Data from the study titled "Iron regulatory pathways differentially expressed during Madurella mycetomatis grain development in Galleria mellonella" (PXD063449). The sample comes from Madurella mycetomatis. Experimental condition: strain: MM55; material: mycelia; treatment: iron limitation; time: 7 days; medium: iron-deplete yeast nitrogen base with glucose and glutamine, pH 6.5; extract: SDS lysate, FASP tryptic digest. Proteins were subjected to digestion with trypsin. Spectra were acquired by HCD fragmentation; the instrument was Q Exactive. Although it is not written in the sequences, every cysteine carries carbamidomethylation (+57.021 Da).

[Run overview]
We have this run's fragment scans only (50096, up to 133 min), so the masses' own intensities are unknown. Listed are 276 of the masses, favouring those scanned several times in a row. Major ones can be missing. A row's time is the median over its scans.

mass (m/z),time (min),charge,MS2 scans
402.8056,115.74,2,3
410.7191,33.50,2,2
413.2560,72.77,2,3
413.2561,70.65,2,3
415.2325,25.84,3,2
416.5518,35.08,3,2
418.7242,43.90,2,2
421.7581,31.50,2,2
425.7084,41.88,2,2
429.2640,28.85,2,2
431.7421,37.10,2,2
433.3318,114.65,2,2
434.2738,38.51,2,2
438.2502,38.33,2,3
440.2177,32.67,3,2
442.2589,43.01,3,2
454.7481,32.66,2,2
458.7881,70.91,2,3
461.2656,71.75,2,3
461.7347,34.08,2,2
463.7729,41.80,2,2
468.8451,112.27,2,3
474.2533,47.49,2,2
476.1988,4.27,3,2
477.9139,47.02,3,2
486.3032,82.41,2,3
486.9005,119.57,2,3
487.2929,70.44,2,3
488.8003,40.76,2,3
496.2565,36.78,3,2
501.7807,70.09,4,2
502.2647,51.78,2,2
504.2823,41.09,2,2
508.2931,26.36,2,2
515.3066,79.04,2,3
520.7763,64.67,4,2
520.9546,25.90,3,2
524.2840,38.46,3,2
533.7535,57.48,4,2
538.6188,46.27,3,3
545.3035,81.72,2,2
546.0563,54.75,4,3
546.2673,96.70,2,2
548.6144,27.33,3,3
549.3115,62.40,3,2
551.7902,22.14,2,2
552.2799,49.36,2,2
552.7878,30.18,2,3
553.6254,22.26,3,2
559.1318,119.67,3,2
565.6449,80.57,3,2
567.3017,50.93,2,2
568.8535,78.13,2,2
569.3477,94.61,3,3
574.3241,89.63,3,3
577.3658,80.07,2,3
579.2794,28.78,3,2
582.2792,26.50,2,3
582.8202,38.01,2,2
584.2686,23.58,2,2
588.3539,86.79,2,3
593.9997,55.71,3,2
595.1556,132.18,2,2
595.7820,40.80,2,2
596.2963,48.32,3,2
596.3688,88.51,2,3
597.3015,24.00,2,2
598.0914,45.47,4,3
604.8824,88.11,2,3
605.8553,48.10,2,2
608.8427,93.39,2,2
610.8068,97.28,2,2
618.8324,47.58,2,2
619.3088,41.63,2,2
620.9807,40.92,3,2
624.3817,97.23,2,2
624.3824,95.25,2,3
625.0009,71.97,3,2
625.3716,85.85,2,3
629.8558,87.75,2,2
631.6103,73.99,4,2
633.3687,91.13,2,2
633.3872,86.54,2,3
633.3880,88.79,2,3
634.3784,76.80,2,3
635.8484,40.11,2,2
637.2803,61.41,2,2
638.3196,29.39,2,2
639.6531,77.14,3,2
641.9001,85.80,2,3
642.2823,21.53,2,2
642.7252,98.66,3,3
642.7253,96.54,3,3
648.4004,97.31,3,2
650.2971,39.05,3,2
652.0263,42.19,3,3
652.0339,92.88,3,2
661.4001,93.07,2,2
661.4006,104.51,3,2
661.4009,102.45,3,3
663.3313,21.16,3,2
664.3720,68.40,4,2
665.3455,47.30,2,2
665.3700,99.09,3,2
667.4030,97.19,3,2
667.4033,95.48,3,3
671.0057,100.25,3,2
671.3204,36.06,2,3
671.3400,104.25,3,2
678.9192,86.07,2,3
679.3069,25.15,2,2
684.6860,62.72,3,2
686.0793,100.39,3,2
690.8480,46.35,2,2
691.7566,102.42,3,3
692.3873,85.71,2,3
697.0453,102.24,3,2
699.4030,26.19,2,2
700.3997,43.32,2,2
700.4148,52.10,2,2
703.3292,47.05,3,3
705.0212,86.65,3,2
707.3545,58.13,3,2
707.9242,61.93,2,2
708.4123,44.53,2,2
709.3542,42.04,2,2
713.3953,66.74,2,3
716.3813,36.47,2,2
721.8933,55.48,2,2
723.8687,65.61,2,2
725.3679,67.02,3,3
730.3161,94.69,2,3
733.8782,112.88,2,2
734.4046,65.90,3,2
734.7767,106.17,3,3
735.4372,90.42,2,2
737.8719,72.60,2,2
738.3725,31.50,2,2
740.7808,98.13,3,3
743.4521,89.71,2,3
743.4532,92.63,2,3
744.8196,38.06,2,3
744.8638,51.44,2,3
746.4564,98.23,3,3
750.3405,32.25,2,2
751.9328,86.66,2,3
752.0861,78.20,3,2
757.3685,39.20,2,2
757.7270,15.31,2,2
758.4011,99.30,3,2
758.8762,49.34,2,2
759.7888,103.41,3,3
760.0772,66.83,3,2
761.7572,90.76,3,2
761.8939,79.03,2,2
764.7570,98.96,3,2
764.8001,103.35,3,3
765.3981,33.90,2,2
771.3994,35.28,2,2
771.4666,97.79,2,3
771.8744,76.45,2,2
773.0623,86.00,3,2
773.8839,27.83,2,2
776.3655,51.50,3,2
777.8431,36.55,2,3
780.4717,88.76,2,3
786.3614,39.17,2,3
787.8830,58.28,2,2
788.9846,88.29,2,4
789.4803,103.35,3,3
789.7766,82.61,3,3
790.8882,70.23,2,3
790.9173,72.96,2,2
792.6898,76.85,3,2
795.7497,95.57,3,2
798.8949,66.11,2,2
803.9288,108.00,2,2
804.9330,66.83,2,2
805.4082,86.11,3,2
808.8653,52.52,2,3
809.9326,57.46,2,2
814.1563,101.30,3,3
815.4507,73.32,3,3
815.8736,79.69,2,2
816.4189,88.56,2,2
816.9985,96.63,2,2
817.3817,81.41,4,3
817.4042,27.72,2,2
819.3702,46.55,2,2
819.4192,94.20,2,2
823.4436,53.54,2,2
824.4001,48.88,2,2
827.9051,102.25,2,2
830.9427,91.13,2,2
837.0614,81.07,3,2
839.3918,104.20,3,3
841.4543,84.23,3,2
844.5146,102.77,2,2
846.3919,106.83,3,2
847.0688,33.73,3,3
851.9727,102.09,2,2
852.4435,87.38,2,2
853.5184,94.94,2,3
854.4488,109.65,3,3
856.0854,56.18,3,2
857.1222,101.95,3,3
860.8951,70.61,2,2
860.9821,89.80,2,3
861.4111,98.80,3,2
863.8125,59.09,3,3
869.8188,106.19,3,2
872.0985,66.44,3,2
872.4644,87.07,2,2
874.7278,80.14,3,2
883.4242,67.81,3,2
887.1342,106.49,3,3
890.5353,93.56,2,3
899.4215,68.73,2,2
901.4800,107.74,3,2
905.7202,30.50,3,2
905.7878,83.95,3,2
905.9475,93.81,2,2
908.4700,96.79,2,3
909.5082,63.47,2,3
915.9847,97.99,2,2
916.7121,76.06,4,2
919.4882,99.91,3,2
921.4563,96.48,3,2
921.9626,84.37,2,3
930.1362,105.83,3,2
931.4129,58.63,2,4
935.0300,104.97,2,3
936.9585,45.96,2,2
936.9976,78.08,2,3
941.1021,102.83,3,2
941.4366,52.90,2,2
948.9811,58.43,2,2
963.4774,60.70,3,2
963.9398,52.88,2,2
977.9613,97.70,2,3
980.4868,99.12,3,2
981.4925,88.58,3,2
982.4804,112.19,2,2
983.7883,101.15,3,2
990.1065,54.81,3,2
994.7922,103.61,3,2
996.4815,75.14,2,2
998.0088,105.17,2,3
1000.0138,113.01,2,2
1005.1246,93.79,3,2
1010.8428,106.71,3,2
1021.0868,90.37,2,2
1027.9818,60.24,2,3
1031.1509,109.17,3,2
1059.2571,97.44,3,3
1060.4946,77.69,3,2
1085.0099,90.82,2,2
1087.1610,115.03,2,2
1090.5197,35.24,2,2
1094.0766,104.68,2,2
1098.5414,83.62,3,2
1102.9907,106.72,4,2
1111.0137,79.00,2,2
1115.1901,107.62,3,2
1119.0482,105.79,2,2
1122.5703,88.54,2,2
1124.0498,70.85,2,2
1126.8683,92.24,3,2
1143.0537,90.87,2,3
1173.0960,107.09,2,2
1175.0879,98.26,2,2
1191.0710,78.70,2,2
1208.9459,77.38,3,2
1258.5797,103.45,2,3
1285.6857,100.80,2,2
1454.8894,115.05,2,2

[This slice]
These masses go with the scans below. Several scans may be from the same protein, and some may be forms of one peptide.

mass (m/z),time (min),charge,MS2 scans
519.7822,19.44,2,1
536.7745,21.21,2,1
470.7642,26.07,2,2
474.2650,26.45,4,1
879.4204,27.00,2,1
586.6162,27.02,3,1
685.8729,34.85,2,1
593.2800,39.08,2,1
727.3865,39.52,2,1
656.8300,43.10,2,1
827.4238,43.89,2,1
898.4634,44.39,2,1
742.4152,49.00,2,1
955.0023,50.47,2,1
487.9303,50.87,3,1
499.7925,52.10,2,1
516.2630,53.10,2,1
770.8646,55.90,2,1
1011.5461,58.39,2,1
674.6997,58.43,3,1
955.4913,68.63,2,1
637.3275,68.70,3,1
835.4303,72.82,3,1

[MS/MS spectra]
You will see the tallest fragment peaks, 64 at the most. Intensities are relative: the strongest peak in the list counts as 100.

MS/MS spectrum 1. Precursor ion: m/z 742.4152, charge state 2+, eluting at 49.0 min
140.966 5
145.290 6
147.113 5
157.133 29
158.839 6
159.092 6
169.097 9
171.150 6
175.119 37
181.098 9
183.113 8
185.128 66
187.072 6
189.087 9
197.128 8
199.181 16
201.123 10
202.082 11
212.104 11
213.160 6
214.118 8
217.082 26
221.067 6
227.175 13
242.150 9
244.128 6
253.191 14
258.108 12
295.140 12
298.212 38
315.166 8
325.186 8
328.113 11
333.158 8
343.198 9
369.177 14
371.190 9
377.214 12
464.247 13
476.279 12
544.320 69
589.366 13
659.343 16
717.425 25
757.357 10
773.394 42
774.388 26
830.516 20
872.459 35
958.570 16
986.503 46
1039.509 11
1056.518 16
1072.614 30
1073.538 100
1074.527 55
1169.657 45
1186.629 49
Top candidate: LAILSNVNDANIAR 99%
Fragment assignments: 157.133 is a2, 175.119 is y1, 183.113 is int(LS-H2O), 185.128 is b2, 187.072 is int(DA), 199.181 is int(IL-CO), 201.123 is int(LS), 202.082 is int(SN), 214.118 is int(NV), 227.175 is int(IL), 298.212 is b3, 315.166 is int(LSN), 544.320 is y5, 659.343 is y6, 773.394 is y7, 872.459 is y8, 986.503 is y9, 1056.518 is y10-NH3, 1073.538 is y10, 1186.629 is y11

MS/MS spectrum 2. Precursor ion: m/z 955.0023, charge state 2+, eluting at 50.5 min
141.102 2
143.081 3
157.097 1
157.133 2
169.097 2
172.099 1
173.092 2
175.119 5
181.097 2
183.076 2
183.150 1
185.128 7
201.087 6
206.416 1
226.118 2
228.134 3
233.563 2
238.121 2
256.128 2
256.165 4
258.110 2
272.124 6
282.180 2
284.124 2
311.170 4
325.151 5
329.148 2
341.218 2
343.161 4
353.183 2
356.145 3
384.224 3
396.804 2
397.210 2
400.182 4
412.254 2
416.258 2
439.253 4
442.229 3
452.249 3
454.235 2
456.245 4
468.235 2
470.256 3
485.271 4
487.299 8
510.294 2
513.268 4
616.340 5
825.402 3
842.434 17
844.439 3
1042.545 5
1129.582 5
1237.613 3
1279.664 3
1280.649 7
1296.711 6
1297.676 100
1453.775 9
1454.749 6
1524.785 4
Top candidate: LAAEAGVPASSLPEEALQR 99%
Fragment assignments: 141.102 is int(PA-CO), 143.081 is int(AA), 157.097 is int(GV), 157.133 is a2, 169.097 is int(PA), 173.092 is int(AE-CO), 175.119 is y1, 183.076 is int(AE-H2O), 185.128 is b2, 201.087 is int(AE), 228.134 is int(AGV), 256.128 is int(PAS), 256.165 is b3, 258.110 is int(EAG), 272.124 is int(AAE), 343.161 is int(AAEA), 356.145 is int(PEE), 416.258 is y3, 442.229 is int(EALQ), 456.245 is b5, 485.271 is a6, 487.299 is y4, 513.268 is b6, 616.340 is y5, 825.402 is y7-NH3, 842.434 is y7, 1042.545 is y9, 1129.582 is y10, 1279.664 is y12-H2O, 1280.649 is y12-NH3, 1297.676 is y12, 1453.775 is y14, 1524.785 is y15

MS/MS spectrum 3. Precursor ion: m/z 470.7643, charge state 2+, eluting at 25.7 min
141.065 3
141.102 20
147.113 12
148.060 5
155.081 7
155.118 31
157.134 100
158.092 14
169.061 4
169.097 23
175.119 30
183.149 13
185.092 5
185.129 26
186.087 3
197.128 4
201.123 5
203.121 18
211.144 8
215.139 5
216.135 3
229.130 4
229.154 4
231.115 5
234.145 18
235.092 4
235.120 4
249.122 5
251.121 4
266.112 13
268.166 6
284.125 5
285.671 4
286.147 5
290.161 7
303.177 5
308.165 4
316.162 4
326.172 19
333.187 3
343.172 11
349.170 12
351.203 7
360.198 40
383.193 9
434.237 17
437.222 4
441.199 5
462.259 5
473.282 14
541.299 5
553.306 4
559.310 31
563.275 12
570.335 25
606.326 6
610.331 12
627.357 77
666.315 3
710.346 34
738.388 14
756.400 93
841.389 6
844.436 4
Top candidate: AIEGPLGGAR 99%
Fragment assignments: 155.081 is int(GP), 157.134 is a2, 158.092 is y1-NH3, 175.119 is y1, 183.149 is int(PL-CO), 185.129 is b2, 186.087 is int(GGA), 211.144 is int(PL), 229.130 is y2-NH3, 266.112 is int(EGP-H2O), 268.166 is int(GPL), 284.125 is int(EGP), 285.671 is y6++, 286.147 is y3-NH3, 303.177 is y3, 343.172 is y4-NH3, 360.198 is y4, 473.282 is y5, 553.306 is y6-NH3, 570.335 is y6, 610.331 is y7-NH3, 627.357 is y7, 738.388 is y8-H2O, 756.400 is y8

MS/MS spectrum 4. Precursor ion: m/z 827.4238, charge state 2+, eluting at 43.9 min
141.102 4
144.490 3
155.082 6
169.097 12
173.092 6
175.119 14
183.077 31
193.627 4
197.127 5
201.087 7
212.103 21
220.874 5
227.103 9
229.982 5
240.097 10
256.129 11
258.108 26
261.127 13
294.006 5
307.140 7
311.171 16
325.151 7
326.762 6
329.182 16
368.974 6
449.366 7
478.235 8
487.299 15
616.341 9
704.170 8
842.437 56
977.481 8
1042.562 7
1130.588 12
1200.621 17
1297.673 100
Compared with scan 2, the neutral mass is about 255.16 Da lighter. The peaks in common include that scan's y1, y4, y5, y7, y9 and y12. Moved by the same mass: that scan's b5 to 201.087 (b2 here), b6 to 258.108 (b3 here).
Top candidate: EAGVPASSLPEEALQR 99%
Fragment assignments: 141.102 is int(PA-CO), 169.097 is int(PA), 173.092 is a2, 175.119 is y1, 183.077 is b2-H2O, 197.127 is int(VP), 201.087 is b2, 227.103 is int(PE), 240.097 is b3-H2O, 256.129 is int(PAS), 258.108 is b3, 487.299 is y4, 616.341 is y5, 842.437 is y7, 1042.562 is y9, 1200.621 is y11, 1297.673 is y12

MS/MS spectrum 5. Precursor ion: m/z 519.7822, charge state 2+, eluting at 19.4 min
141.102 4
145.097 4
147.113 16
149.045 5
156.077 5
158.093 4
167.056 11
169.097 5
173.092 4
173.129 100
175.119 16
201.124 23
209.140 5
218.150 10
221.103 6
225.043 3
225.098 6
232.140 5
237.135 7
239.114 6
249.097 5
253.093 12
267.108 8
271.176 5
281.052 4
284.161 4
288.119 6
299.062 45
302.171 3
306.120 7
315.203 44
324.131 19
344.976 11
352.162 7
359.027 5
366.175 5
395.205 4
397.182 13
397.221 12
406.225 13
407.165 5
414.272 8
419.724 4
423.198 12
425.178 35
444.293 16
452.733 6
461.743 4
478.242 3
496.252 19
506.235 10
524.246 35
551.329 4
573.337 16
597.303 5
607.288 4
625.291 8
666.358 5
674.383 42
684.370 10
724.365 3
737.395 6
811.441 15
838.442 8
Top candidate: SLTADHVPAK 99%
Fragment assignments: 147.113 is y1, 173.129 is a2, 201.124 is b2, 218.150 is y2, 284.161 is b3-H2O, 288.119 is int(TAD), 302.171 is b3, 315.203 is y3, 324.131 is int(ADH), 352.162 is int(DHV), 414.272 is y4, 419.724 is y8++, 423.198 is int(ADHV), 425.178 is int(TADH), 551.329 is y5, 597.303 is a6, 607.288 is b6-H2O, 625.291 is b6, 666.358 is y6, 724.365 is b7, 737.395 is y7, 838.442 is y8

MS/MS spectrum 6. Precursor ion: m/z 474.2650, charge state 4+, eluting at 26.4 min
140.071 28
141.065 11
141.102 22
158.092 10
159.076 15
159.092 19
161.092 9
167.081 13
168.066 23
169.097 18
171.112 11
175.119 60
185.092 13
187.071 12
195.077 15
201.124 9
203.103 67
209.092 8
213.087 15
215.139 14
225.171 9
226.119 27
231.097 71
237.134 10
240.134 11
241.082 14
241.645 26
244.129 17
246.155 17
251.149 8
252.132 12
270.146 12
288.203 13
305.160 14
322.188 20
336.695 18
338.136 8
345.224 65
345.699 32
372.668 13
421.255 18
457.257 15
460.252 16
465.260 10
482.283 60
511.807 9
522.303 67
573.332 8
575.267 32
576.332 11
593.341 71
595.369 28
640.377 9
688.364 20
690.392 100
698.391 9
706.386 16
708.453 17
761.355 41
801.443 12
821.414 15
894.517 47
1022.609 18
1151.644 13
Top candidate: TELGVDKEKGELLHVAR 99%
Fragment assignments: 158.092 is y1-NH3, 175.119 is y1, 203.103 is a2, 213.087 is b2-H2O, 231.097 is b2, 241.645 is y4++, 246.155 is y2, 345.224 is y3, 421.255 is int(LHVA), 465.260 is y4-NH3, 482.283 is y4, 511.807 is y9++, 576.332 is y10++, 595.369 is y5, 640.377 is y11++, 708.453 is y6, 894.517 is y8, 1022.609 is y9, 1151.644 is y10

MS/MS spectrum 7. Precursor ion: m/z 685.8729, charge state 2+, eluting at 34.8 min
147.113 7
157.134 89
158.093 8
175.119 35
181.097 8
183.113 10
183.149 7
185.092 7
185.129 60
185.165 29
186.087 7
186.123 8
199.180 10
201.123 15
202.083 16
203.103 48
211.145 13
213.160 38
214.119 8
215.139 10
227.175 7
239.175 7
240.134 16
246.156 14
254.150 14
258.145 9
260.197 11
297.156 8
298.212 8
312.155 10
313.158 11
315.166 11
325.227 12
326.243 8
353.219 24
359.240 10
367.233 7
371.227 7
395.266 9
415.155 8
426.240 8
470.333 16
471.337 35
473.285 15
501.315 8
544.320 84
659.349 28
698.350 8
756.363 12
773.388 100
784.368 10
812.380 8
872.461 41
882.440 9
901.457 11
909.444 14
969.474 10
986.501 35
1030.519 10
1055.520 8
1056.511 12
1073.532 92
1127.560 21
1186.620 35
Against scan 1, the neutral mass is about 113.08 Da lighter. The peaks in common include scan 1's y1, y5, y6, y7, y8, y9, y10 and y11. Shifted by that mass: that scan's b3 to 185.129 (b2 here).
Top candidate: AILSNVNDANIAR 99%
Fragment assignments: 157.134 is a2, 158.093 is y1-NH3, 175.119 is y1, 183.113 is int(LS-H2O), 185.129 is b2, 186.087 is int(AN), 186.123 is int(NV-CO), 199.180 is int(IL-CO), 201.123 is int(LS), 202.083 is int(SN), 214.119 is int(NV), 227.175 is int(IL), 246.156 is y2, 297.156 is int(LSN-H2O), 298.212 is b3, 315.166 is int(LSN), 359.240 is y3, 367.233 is b4-H2O, 415.155 is int(NDAN), 473.285 is y4, 544.320 is y5, 659.349 is y6, 756.363 is y7-NH3, 773.388 is y7, 872.461 is y8, 969.474 is y9-NH3, 986.501 is y9, 1055.520 is y10-H2O, 1056.511 is y10-NH3, 1073.532 is y10, 1186.620 is y11

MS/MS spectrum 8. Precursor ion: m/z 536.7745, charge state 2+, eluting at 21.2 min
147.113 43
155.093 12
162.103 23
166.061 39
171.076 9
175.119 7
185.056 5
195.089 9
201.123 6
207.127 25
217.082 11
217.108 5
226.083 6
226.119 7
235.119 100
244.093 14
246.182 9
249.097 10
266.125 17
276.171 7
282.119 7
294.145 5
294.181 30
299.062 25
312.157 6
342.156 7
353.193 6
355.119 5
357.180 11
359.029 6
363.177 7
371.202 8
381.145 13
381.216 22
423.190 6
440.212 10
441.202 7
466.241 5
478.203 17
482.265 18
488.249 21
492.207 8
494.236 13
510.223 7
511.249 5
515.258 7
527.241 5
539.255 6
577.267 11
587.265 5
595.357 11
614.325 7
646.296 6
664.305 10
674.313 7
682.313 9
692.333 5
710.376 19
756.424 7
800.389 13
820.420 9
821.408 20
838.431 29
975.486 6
Top candidate: PHQDLTSFK 99%
Fragment assignments: 147.113 is y1, 207.127 is a2, 217.108 is b2-H2O, 235.119 is b2, 244.093 is int(QD), 266.125 is int(HQ), 276.171 is y2-H2O, 294.181 is y2, 357.180 is int(QDL), 363.177 is b3, 381.216 is y3, 478.203 is b4, 482.265 is y4, 488.249 is y8++, 494.236 is int(HQDL), 595.357 is y5, 674.313 is b6-H2O, 692.333 is b6, 710.376 is y6, 820.420 is y7-H2O, 821.408 is y7-NH3, 838.431 is y7, 975.486 is y8

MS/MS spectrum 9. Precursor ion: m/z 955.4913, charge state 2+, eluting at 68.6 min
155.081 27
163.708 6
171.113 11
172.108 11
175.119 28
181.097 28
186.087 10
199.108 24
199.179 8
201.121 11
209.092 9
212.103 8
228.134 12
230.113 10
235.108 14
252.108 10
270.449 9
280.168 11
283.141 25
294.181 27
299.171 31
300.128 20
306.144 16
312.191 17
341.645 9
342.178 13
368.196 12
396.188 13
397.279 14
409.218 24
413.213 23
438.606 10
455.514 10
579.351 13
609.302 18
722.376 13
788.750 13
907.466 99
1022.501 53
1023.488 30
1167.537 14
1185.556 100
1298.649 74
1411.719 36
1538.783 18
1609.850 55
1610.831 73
Top candidate: ATQPTLLYDANLAESFR 90%
Fragment assignments: 155.081 is b2-H2O, 171.113 is int(PT-CO), 175.119 is y1, 181.097 is int(PT-H2O), 186.087 is int(AN), 199.108 is int(PT), 212.103 is int(TQ-H2O), 228.134 is int(NL), 230.113 is int(TQ), 235.108 is int(SF), 283.141 is b3-H2O, 294.181 is int(PTL-H2O), 299.171 is int(ANL), 312.191 is int(PTL), 409.218 is y3, 609.302 is y5, 722.376 is y6, 907.466 is y8, 1022.501 is y9, 1167.537 is y10-H2O, 1185.556 is y10, 1298.649 is y11, 1411.719 is y12, 1609.850 is y14

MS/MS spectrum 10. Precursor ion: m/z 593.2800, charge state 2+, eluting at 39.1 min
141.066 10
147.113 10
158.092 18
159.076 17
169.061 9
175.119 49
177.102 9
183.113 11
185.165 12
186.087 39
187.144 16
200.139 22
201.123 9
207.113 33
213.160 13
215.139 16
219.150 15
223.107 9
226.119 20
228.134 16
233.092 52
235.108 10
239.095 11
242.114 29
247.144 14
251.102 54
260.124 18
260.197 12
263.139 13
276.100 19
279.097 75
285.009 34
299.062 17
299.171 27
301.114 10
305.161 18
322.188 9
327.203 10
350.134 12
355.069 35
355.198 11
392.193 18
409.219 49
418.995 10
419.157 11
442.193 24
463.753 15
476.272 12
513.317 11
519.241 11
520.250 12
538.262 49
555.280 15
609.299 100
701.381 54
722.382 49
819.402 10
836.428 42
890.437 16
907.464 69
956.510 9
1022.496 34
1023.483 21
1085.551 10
Relative to scan 9, this peptide measures about 724.42 Da lighter. Recurring here: that scan's y1, y3, y5, y6, y8 and y9.
Top candidate: YDANLAESFR 99%
Fragment assignments: 158.092 is y1-NH3, 175.119 is y1, 186.087 is int(AN), 200.139 is int(NL-CO), 207.113 is int(SF-CO), 228.134 is int(NL), 235.108 is int(SF), 251.102 is a2, 279.097 is b2, 299.171 is int(ANL), 301.114 is int(DAN), 305.161 is y2-NH3, 322.188 is y2, 350.134 is b3, 392.193 is y3-NH3, 409.219 is y3, 520.250 is y4-H2O, 538.262 is y4, 609.299 is y5, 722.382 is y6, 819.402 is y7-NH3, 836.428 is y7, 890.437 is y8-NH3, 907.464 is y8, 1022.496 is y9

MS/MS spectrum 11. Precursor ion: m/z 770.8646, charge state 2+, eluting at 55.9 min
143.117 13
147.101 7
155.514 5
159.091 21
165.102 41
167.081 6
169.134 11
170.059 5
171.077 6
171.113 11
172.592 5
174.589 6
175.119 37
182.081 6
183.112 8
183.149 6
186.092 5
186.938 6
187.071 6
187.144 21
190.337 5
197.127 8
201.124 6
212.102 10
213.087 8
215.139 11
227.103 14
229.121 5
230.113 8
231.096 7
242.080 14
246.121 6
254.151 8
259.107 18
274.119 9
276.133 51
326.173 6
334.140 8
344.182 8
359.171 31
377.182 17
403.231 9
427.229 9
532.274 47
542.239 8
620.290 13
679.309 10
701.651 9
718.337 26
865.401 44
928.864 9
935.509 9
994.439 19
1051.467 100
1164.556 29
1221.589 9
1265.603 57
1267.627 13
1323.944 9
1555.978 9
Top candidate: FQTIGEFADEVER 99%
Fragment assignments: 143.117 is int(IG-CO), 171.113 is int(IG), 175.119 is y1, 187.071 is int(GE), 187.144 is int(TI-CO), 197.127 is int(TI-H2O), 212.102 is int(QT-H2O), 215.139 is int(TI), 230.113 is int(QT), 259.107 is b2-NH3, 276.133 is b2, 334.140 is int(GEF), 359.171 is b3-H2O, 377.182 is b3, 403.231 is y3, 532.274 is y4, 718.337 is y6, 865.401 is y7, 994.439 is y8, 1051.467 is y9, 1164.556 is y10, 1265.603 is y11

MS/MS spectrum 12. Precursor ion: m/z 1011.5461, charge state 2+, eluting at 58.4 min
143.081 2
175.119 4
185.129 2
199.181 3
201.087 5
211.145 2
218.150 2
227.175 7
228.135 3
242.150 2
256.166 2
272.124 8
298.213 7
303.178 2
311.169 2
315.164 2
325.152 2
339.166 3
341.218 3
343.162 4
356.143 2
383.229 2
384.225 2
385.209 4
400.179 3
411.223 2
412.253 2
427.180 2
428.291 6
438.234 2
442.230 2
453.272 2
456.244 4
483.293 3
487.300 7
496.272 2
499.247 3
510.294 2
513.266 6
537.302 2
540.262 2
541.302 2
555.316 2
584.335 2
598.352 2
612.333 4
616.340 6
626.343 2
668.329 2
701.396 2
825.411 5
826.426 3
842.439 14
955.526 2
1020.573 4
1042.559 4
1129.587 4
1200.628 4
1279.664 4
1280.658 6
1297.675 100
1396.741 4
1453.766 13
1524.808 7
Against scan 2, this peptide measures about 113.09 Da heavier. The peaks in common include that scan's y4, y5, y7, y9, y10, y12, y14 and y15. Shifted by that mass: scan 2's b2 to 298.213 (b3 here), b6 to 626.343 (b7 here).
Top candidate: LLAAEAGVPASSLPEEALQR 99%
Fragment assignments: 143.081 is int(AA), 175.119 is y1, 185.129 is int(LA), 199.181 is a2, 201.087 is int(AE), 211.145 is int(LP), 227.175 is b2, 228.135 is int(AGV), 242.150 is int(LQ), 256.166 is int(LAA), 272.124 is int(AAE), 298.213 is b3, 303.178 is y2, 343.162 is int(AAEA), 385.209 is int(LAAE), 427.180 is int(PEEA), 442.230 is int(EALQ), 456.244 is int(PASSL), 487.300 is y4, 598.352 is a7, 616.340 is y5, 626.343 is b7, 668.329 is int(PEEALQ), 825.411 is y7-NH3, 842.439 is y7, 955.526 is y8, 1042.559 is y9, 1129.587 is y10, 1200.628 is y11, 1279.664 is y12-H2O, 1280.658 is y12-NH3, 1297.675 is y12, 1396.741 is y13, 1453.766 is y14, 1524.808 is y15

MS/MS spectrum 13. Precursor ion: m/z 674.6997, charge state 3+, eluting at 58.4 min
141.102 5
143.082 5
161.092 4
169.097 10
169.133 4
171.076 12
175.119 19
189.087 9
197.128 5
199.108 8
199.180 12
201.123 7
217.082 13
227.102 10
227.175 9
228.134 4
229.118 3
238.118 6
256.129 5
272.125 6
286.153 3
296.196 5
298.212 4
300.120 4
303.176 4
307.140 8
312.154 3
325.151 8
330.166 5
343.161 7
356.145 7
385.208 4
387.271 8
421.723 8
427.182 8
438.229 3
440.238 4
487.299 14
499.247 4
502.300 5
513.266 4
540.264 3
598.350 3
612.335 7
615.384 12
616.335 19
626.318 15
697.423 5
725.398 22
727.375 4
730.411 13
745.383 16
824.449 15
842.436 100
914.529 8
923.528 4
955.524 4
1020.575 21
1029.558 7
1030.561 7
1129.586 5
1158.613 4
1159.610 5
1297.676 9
Same neutral mass as scan 12, at another charge and at about the same time. The peaks in common include that scan's y1, y2, y4, y5, y7, y8, y10 and y12.
Top candidate: LLAAEAGVPASSLPEEALQR 99%
Fragment assignments: 141.102 is int(PA-CO), 143.082 is int(AA), 169.097 is int(PA), 169.133 is int(VP-CO), 175.119 is y1, 197.128 is int(VP), 199.108 is int(PE-CO), 199.180 is a2, 201.123 is int(SL), 227.102 is int(PE), 227.175 is b2, 228.134 is int(AGV), 238.118 is int(PAS-H2O), 256.129 is int(PAS), 272.125 is int(AAE), 286.153 is y2-NH3, 298.212 is b3, 303.176 is y2, 343.161 is int(AAEA), 356.145 is int(PEE), 385.208 is int(LAAE), 421.723 is y7++, 427.182 is int(PEEA), 487.299 is y4, 513.266 is y9-NH3++, 540.264 is int(PEEAL), 616.335 is y5, 745.383 is y6, 842.436 is y7, 955.524 is y8, 1129.586 is y10, 1297.676 is y12
Probably mixed in: TDITDLNDDPVVVWQHR, 3+, precursor 675.00. Ions: 217.082 is b2, 330.166 is b3, 440.238 is y3, 626.318 is y4, 824.449 is y6, 1020.575 is y8

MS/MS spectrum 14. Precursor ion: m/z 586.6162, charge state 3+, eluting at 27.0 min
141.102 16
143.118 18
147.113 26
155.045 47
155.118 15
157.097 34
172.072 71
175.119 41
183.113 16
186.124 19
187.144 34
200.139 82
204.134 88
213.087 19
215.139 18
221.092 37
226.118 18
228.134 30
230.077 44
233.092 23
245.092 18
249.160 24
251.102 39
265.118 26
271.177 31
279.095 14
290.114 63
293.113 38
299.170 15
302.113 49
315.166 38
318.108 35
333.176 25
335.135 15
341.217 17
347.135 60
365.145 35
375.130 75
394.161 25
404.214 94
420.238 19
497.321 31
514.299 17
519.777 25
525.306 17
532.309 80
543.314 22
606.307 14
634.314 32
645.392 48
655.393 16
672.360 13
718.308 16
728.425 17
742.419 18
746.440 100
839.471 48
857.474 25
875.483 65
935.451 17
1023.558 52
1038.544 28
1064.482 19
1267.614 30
Top candidate: GNYGVGGDYETLKAEGK 99%
Fragment assignments: 147.113 is y1, 155.045 is b2-NH3, 157.097 is int(GV), 172.072 is b2, 186.124 is y2-H2O, 187.144 is int(TL-CO), 200.139 is int(KA), 204.134 is y2, 215.139 is int(TL), 221.092 is int(YG), 230.077 is int(GGD), 251.102 is int(DY-CO), 265.118 is int(YE-CO), 279.095 is int(DY), 293.113 is int(YE), 315.166 is y3-H2O, 318.108 is b3-NH3, 333.176 is y3, 335.135 is b3, 375.130 is b4-NH3, 394.161 is int(YET), 404.214 is y4, 514.299 is y5-H2O, 519.777 is y9++, 532.309 is y5, 634.314 is y12++, 645.392 is y6, 728.425 is y7-H2O, 746.440 is y7, 857.474 is y8-H2O, 875.483 is y8, 1038.544 is y9, 1267.614 is y12

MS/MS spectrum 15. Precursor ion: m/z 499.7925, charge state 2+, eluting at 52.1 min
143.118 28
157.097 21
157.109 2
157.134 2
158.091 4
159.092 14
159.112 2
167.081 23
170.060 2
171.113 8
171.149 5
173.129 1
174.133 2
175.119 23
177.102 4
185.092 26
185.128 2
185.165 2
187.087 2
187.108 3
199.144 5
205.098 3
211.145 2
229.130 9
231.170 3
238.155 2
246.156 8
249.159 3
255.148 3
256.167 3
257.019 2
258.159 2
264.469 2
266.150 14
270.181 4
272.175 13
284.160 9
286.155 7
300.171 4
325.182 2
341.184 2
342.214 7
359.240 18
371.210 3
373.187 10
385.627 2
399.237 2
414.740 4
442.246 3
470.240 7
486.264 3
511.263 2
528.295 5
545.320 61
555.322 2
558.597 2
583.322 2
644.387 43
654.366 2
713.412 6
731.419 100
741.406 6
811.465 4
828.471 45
Top candidate: GLPSVWIAR 99%
Fragment assignments: 143.118 is a2, 157.097 is int(PS-CO), 157.109 is y1-H2O, 157.134 is int(IA-CO), 158.091 is y1-NH3, 159.092 is imm W, 159.112 is int(SV-CO), 167.081 is int(PS-H2O), 171.113 is b2, 175.119 is y1, 185.092 is int(PS), 185.128 is int(IA), 187.108 is int(SV), 211.145 is int(LP), 229.130 is y2-NH3, 246.156 is y2, 258.159 is int(VW-CO), 266.150 is int(PSV-H2O), 272.175 is int(WI-CO), 284.160 is int(PSV), 286.155 is int(VW), 300.171 is int(WI), 342.214 is y3-NH3, 359.240 is y3, 371.210 is int(WIA), 373.187 is int(SVW), 399.237 is int(VWI), 414.740 is y7++, 470.240 is int(PSVW), 528.295 is y4-NH3, 545.320 is y4, 583.322 is int(PSVWI), 644.387 is y5, 713.412 is y6-H2O, 731.419 is y6, 828.471 is y7

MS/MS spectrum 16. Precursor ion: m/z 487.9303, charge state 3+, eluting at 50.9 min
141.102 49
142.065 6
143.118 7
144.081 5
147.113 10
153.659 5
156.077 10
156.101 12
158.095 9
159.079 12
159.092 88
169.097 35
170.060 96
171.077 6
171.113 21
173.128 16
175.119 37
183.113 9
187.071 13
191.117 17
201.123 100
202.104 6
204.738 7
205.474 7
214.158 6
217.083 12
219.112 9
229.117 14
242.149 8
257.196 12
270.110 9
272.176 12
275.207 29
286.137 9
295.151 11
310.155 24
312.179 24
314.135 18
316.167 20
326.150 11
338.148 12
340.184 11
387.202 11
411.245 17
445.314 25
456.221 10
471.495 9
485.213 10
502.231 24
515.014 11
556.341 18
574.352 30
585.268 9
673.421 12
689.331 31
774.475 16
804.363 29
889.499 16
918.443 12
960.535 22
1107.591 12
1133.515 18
Top candidate: WPAFADTVEGLKK 99%
Fragment assignments: 147.113 is y1, 159.092 is imm W, 257.196 is y2-H2O, 275.207 is y2, 286.137 is int(VEG), 316.167 is int(PAF), 387.202 is int(PAFA), 445.314 is y4, 502.231 is int(PAFAD), 556.341 is y5-H2O, 574.352 is y5, 673.421 is y6, 774.475 is y7, 889.499 is y8, 960.535 is y9, 1107.591 is y10

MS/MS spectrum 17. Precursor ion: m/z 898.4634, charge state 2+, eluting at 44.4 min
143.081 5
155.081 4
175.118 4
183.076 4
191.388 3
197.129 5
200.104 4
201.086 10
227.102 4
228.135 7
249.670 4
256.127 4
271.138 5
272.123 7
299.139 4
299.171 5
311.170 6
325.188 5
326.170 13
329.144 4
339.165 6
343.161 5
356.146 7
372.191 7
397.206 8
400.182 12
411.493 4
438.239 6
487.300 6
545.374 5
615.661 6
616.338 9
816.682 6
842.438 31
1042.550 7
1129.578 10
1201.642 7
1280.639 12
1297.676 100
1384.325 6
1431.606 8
Relative to scan 2, this peptide measures about 113.08 Da lighter. Recurring here: scan 2's y1, y4, y5, y7, y9, y10 and y12. Shifted by that mass: scan 2's b3 to 143.081 (b2 here), b5 to 343.161 (b4 here), b6 to 400.182 (b5 here).
Top candidate: AAEAGVPASSLPEEALQR 99%
Fragment assignments: 143.081 is b2, 175.118 is y1, 183.076 is int(AE-H2O), 197.129 is int(VP), 201.086 is int(AE), 227.102 is int(PE), 228.135 is int(AGV), 256.127 is int(PAS), 272.123 is b3, 325.188 is int(AGVP), 329.144 is int(AEAG), 343.161 is b4, 356.146 is int(PEE), 400.182 is b5, 487.300 is y4, 616.338 is y5, 842.438 is y7, 1042.550 is y9, 1129.578 is y10, 1280.639 is y12-NH3, 1297.676 is y12

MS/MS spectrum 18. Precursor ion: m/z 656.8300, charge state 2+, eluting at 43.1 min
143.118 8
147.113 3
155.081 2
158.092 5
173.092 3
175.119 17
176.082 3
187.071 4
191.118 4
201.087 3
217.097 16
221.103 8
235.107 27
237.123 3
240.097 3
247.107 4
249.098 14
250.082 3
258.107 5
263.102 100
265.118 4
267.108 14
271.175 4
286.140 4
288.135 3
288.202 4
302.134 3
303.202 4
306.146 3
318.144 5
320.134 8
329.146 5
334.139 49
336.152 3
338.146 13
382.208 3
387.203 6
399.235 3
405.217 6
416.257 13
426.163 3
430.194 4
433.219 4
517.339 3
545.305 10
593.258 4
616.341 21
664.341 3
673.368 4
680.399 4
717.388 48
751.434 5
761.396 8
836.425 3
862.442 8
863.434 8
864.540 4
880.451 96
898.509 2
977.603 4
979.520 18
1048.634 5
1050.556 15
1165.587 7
Top candidate: FDAVYTAEQIR 99%
Fragment assignments: 155.081 is int(TA-H2O), 158.092 is y1-NH3, 173.092 is int(TA), 175.119 is y1, 187.071 is int(DA), 201.087 is int(AE), 235.107 is a2, 237.123 is int(YT-CO), 240.097 is int(EQ-H2O), 247.107 is int(YT-H2O), 258.107 is int(EQ), 263.102 is b2, 265.118 is int(YT), 271.175 is y2-NH3, 286.140 is int(DAV), 288.202 is y2, 302.134 is int(TAE), 306.146 is a3, 329.146 is int(AEQ), 334.139 is b3, 399.235 is y3-NH3, 416.257 is y3, 430.194 is int(TAEQ), 545.305 is y4, 616.341 is y5, 717.388 is y6, 862.442 is y7-H2O, 880.451 is y7, 979.520 is y8, 1050.556 is y9, 1165.587 is y10

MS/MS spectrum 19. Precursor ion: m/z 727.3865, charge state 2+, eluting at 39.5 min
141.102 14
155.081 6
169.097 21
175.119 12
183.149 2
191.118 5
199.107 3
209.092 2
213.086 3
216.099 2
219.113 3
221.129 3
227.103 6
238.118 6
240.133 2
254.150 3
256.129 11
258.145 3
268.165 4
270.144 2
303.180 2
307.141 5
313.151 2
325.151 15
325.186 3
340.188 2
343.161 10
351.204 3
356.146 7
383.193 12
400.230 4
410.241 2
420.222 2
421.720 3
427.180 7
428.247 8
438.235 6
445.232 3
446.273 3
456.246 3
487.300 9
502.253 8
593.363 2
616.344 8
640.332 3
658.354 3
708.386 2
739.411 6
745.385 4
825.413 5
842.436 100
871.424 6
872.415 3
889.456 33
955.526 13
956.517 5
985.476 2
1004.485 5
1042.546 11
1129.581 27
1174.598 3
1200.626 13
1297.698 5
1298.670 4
Against scan 4, the neutral mass is about 200.07 Da lighter. The peaks in common include that scan's y1, y4, y5, y7, y9, y11 and y12.
Top candidate: GVPASSLPEEALQR 99%
Fragment assignments: 141.102 is int(PA-CO), 169.097 is int(PA), 175.119 is y1, 199.107 is int(PE-CO), 209.092 is int(PE-H2O), 227.103 is int(PE), 238.118 is int(PAS-H2O), 254.150 is b3, 256.129 is int(PAS), 268.165 is int(VPA), 303.180 is y2, 325.186 is b4, 340.188 is int(LPE), 343.161 is int(PASS), 356.146 is int(PEE), 421.720 is y7++, 427.180 is int(PEEA), 456.246 is int(PASSL), 487.300 is y4, 616.344 is y5, 640.332 is y12-H2O++, 745.385 is y6, 825.413 is y7-NH3, 842.436 is y7, 955.526 is y8, 1042.546 is y9, 1129.581 is y10, 1200.626 is y11, 1297.698 is y12

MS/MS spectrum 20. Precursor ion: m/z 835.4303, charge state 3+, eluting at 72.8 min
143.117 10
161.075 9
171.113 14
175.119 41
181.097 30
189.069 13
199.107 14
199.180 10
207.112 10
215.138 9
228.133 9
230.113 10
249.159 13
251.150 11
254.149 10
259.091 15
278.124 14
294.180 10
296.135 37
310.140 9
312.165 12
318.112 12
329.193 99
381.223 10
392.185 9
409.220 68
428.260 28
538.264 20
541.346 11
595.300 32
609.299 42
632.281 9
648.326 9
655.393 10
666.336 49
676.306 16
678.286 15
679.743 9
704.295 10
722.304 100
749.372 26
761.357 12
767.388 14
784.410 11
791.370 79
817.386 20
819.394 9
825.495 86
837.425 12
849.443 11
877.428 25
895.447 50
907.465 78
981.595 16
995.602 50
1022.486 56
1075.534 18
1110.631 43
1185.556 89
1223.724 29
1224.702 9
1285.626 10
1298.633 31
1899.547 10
Compared with scan 9, this peptide measures about 594.30 Da heavier. The peaks in common include scan 9's y1, y5, y8, y9, y10 and y11.
Top candidate: SAHLWATQPTLLYDANLAESFR 90%
Fragment assignments: 171.113 is int(PT-CO), 175.119 is y1, 181.097 is int(PT-H2O), 199.107 is int(PT), 215.138 is int(TL), 228.133 is int(NL), 230.113 is int(TQ), 251.150 is int(HL), 278.124 is b3-H2O, 296.135 is b3, 381.223 is a4, 392.185 is int(LYD), 409.220 is b4, 538.264 is y4, 595.300 is b5, 609.299 is y5, 648.326 is b6-H2O, 666.336 is b6, 749.372 is b7-H2O, 767.388 is b7, 819.394 is y7-NH3, 877.428 is b8-H2O, 895.447 is b8, 907.465 is y8, 1022.486 is y9, 1075.534 is b10-H2O, 1185.556 is y10, 1298.633 is y11

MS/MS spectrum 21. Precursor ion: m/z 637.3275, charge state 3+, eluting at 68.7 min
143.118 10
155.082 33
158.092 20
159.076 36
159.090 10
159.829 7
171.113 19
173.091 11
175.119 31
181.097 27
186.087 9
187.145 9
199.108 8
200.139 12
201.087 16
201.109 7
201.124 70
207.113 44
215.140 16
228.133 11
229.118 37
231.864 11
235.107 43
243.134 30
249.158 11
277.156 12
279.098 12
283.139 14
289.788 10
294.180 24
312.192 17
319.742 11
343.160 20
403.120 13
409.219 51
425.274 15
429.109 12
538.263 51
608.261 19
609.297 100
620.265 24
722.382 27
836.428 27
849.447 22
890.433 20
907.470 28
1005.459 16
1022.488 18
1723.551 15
The same neutral mass as scan 9, in a different charge state and at about the same time. Shared peaks include that scan's y1, y3, y5, y6 and y9.
Top candidate: ATQPTLLYDANLAESFR 99%
Fragment assignments: 155.082 is b2-H2O, 158.092 is y1-NH3, 171.113 is int(PT-CO), 173.091 is b2, 175.119 is y1, 181.097 is int(PT-H2O), 186.087 is int(AN), 187.145 is int(TL-CO), 199.108 is int(PT), 200.139 is int(NL-CO), 201.087 is int(AE), 207.113 is int(SF-CO), 215.140 is int(TL), 228.133 is int(NL), 235.107 is int(SF), 249.158 is int(LY-CO), 277.156 is int(LY), 279.098 is int(YD), 283.139 is b3-H2O, 294.180 is int(PTL-H2O), 312.192 is int(PTL), 409.219 is y3, 425.274 is int(PTLL), 538.263 is y4, 609.297 is y5, 722.382 is y6, 836.428 is y7, 890.433 is y8-NH3, 1005.459 is y9-NH3, 1022.488 is y9

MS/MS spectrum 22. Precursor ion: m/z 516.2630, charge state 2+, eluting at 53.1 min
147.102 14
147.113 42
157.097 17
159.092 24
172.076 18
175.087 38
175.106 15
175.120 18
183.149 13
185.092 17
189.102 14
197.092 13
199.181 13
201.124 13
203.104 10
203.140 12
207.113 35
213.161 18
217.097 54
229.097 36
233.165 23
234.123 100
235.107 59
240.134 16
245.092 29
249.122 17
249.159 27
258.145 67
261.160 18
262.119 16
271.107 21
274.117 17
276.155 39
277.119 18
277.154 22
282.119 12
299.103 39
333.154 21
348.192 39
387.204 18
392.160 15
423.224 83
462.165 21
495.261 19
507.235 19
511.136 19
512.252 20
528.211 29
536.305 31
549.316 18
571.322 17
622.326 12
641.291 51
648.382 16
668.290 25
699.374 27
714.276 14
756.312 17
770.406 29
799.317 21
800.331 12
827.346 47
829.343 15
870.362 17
Top candidate: NFAYLFEK 99%
Fragment assignments: 147.113 is y1, 234.123 is a2, 245.092 is b2-NH3, 258.145 is y2-H2O, 262.119 is b2, 276.155 is y2, 333.154 is b3, 348.192 is int(AYL), 423.224 is y3, 495.261 is int(FAYL), 536.305 is y4, 699.374 is y5, 770.406 is y6

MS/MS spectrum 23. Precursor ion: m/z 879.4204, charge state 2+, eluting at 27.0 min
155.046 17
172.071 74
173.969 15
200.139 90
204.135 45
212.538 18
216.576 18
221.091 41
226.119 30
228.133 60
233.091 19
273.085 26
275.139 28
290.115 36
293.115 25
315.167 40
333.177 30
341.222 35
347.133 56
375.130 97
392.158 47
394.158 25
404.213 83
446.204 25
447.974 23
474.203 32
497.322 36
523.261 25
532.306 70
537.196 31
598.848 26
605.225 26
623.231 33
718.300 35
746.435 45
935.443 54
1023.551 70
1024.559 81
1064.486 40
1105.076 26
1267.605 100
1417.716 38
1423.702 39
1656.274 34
The same neutral mass as scan 14, in a different charge state and at about the same time. The peaks in common include scan 14's b2, y2, y3, y4, y5, y7 and y12.
Top candidate: GNYGVGGDYETLKAEGK 99%
Fragment assignments: 155.046 is b2-NH3, 172.071 is b2, 204.135 is y2, 315.167 is y3-H2O, 333.177 is y3, 375.130 is b4-NH3, 392.158 is b4, 394.158 is int(YET), 404.213 is y4, 474.203 is b5-NH3, 532.306 is y5, 746.435 is y7, 1267.605 is y12, 1423.702 is y14

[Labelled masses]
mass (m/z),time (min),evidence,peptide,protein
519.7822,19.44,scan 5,SLTADHVPAK,(S)-2-haloacid dehalogenase (A0A175WHR5)
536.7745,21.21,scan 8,PHQDLTSFK,(S)-2-haloacid dehalogenase (A0A175WHR5)
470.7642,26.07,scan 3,AIEGPLGGAR,(S)-2-haloacid dehalogenase (A0A175WHR5)
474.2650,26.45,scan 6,TELGVDKEKGELLHVAR,(S)-2-haloacid dehalogenase (A0A175WHR5)
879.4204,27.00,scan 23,GNYGVGGDYETLKAEGK,(S)-2-haloacid dehalogenase (A0A175WHR5)
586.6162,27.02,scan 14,GNYGVGGDYETLKAEGK,(S)-2-haloacid dehalogenase (A0A175WHR5)
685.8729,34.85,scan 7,AILSNVNDANIAR,(S)-2-haloacid dehalogenase (A0A175WHR5)
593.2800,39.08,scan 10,YDANLAESFR,(S)-2-haloacid dehalogenase (A0A175WHR5)
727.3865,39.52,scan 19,GVPASSLPEEALQR,(S)-2-haloacid dehalogenase (A0A175WHR5)
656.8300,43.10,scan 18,FDAVYTAEQIR,(S)-2-haloacid dehalogenase (A0A175WHR5)
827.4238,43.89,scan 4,EAGVPASSLPEEALQR,(S)-2-haloacid dehalogenase (A0A175WHR5)
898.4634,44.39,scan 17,AAEAGVPASSLPEEALQR,(S)-2-haloacid dehalogenase (A0A175WHR5)
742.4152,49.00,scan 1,LAILSNVNDANIAR,(S)-2-haloacid dehalogenase (A0A175WHR5)
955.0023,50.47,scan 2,LAAEAGVPASSLPEEALQR,(S)-2-haloacid dehalogenase (A0A175WHR5)
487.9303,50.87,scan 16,WPAFADTVEGLKK,(S)-2-haloacid dehalogenase (A0A175WHR5)
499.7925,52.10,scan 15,GLPSVWIAR,(S)-2-haloacid dehalogenase (A0A175WHR5)
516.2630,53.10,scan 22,NFAYLFEK,(S)-2-haloacid dehalogenase (A0A175WHR5)
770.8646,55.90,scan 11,FQTIGEFADEVER,(S)-2-haloacid dehalogenase (A0A175WHR5)
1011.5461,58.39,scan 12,LLAAEAGVPASSLPEEALQR,(S)-2-haloacid dehalogenase (A0A175WHR5)
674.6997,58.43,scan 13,LLAAEAGVPASSLPEEALQR,(S)-2-haloacid dehalogenase (A0A175WHR5)
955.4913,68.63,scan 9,ATQPTLLYDANLAESFR,(S)-2-haloacid dehalogenase (A0A175WHR5)
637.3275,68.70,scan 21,ATQPTLLYDANLAESFR,(S)-2-haloacid dehalogenase (A0A175WHR5)
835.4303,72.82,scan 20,SAHLWATQPTLLYDANLAESFR,(S)-2-haloacid dehalogenase (A0A175WHR5)

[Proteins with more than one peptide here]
- Scans 1, 2, 3, 4, 5, 6, 7, 8, 9, 10, 11, 12, 13, 14, 15, 16, 17, 18, 19, 20, 21, 22 and 23: 20 peptides of (S)-2-haloacid dehalogenase (MMYC01_200341, A0A175WHR5). These scans cover residues 2-10, 61-102, 110-122, 129-163, 171-178, 181-207, 210-218, 224-240 and 247-259 of its 271 residues.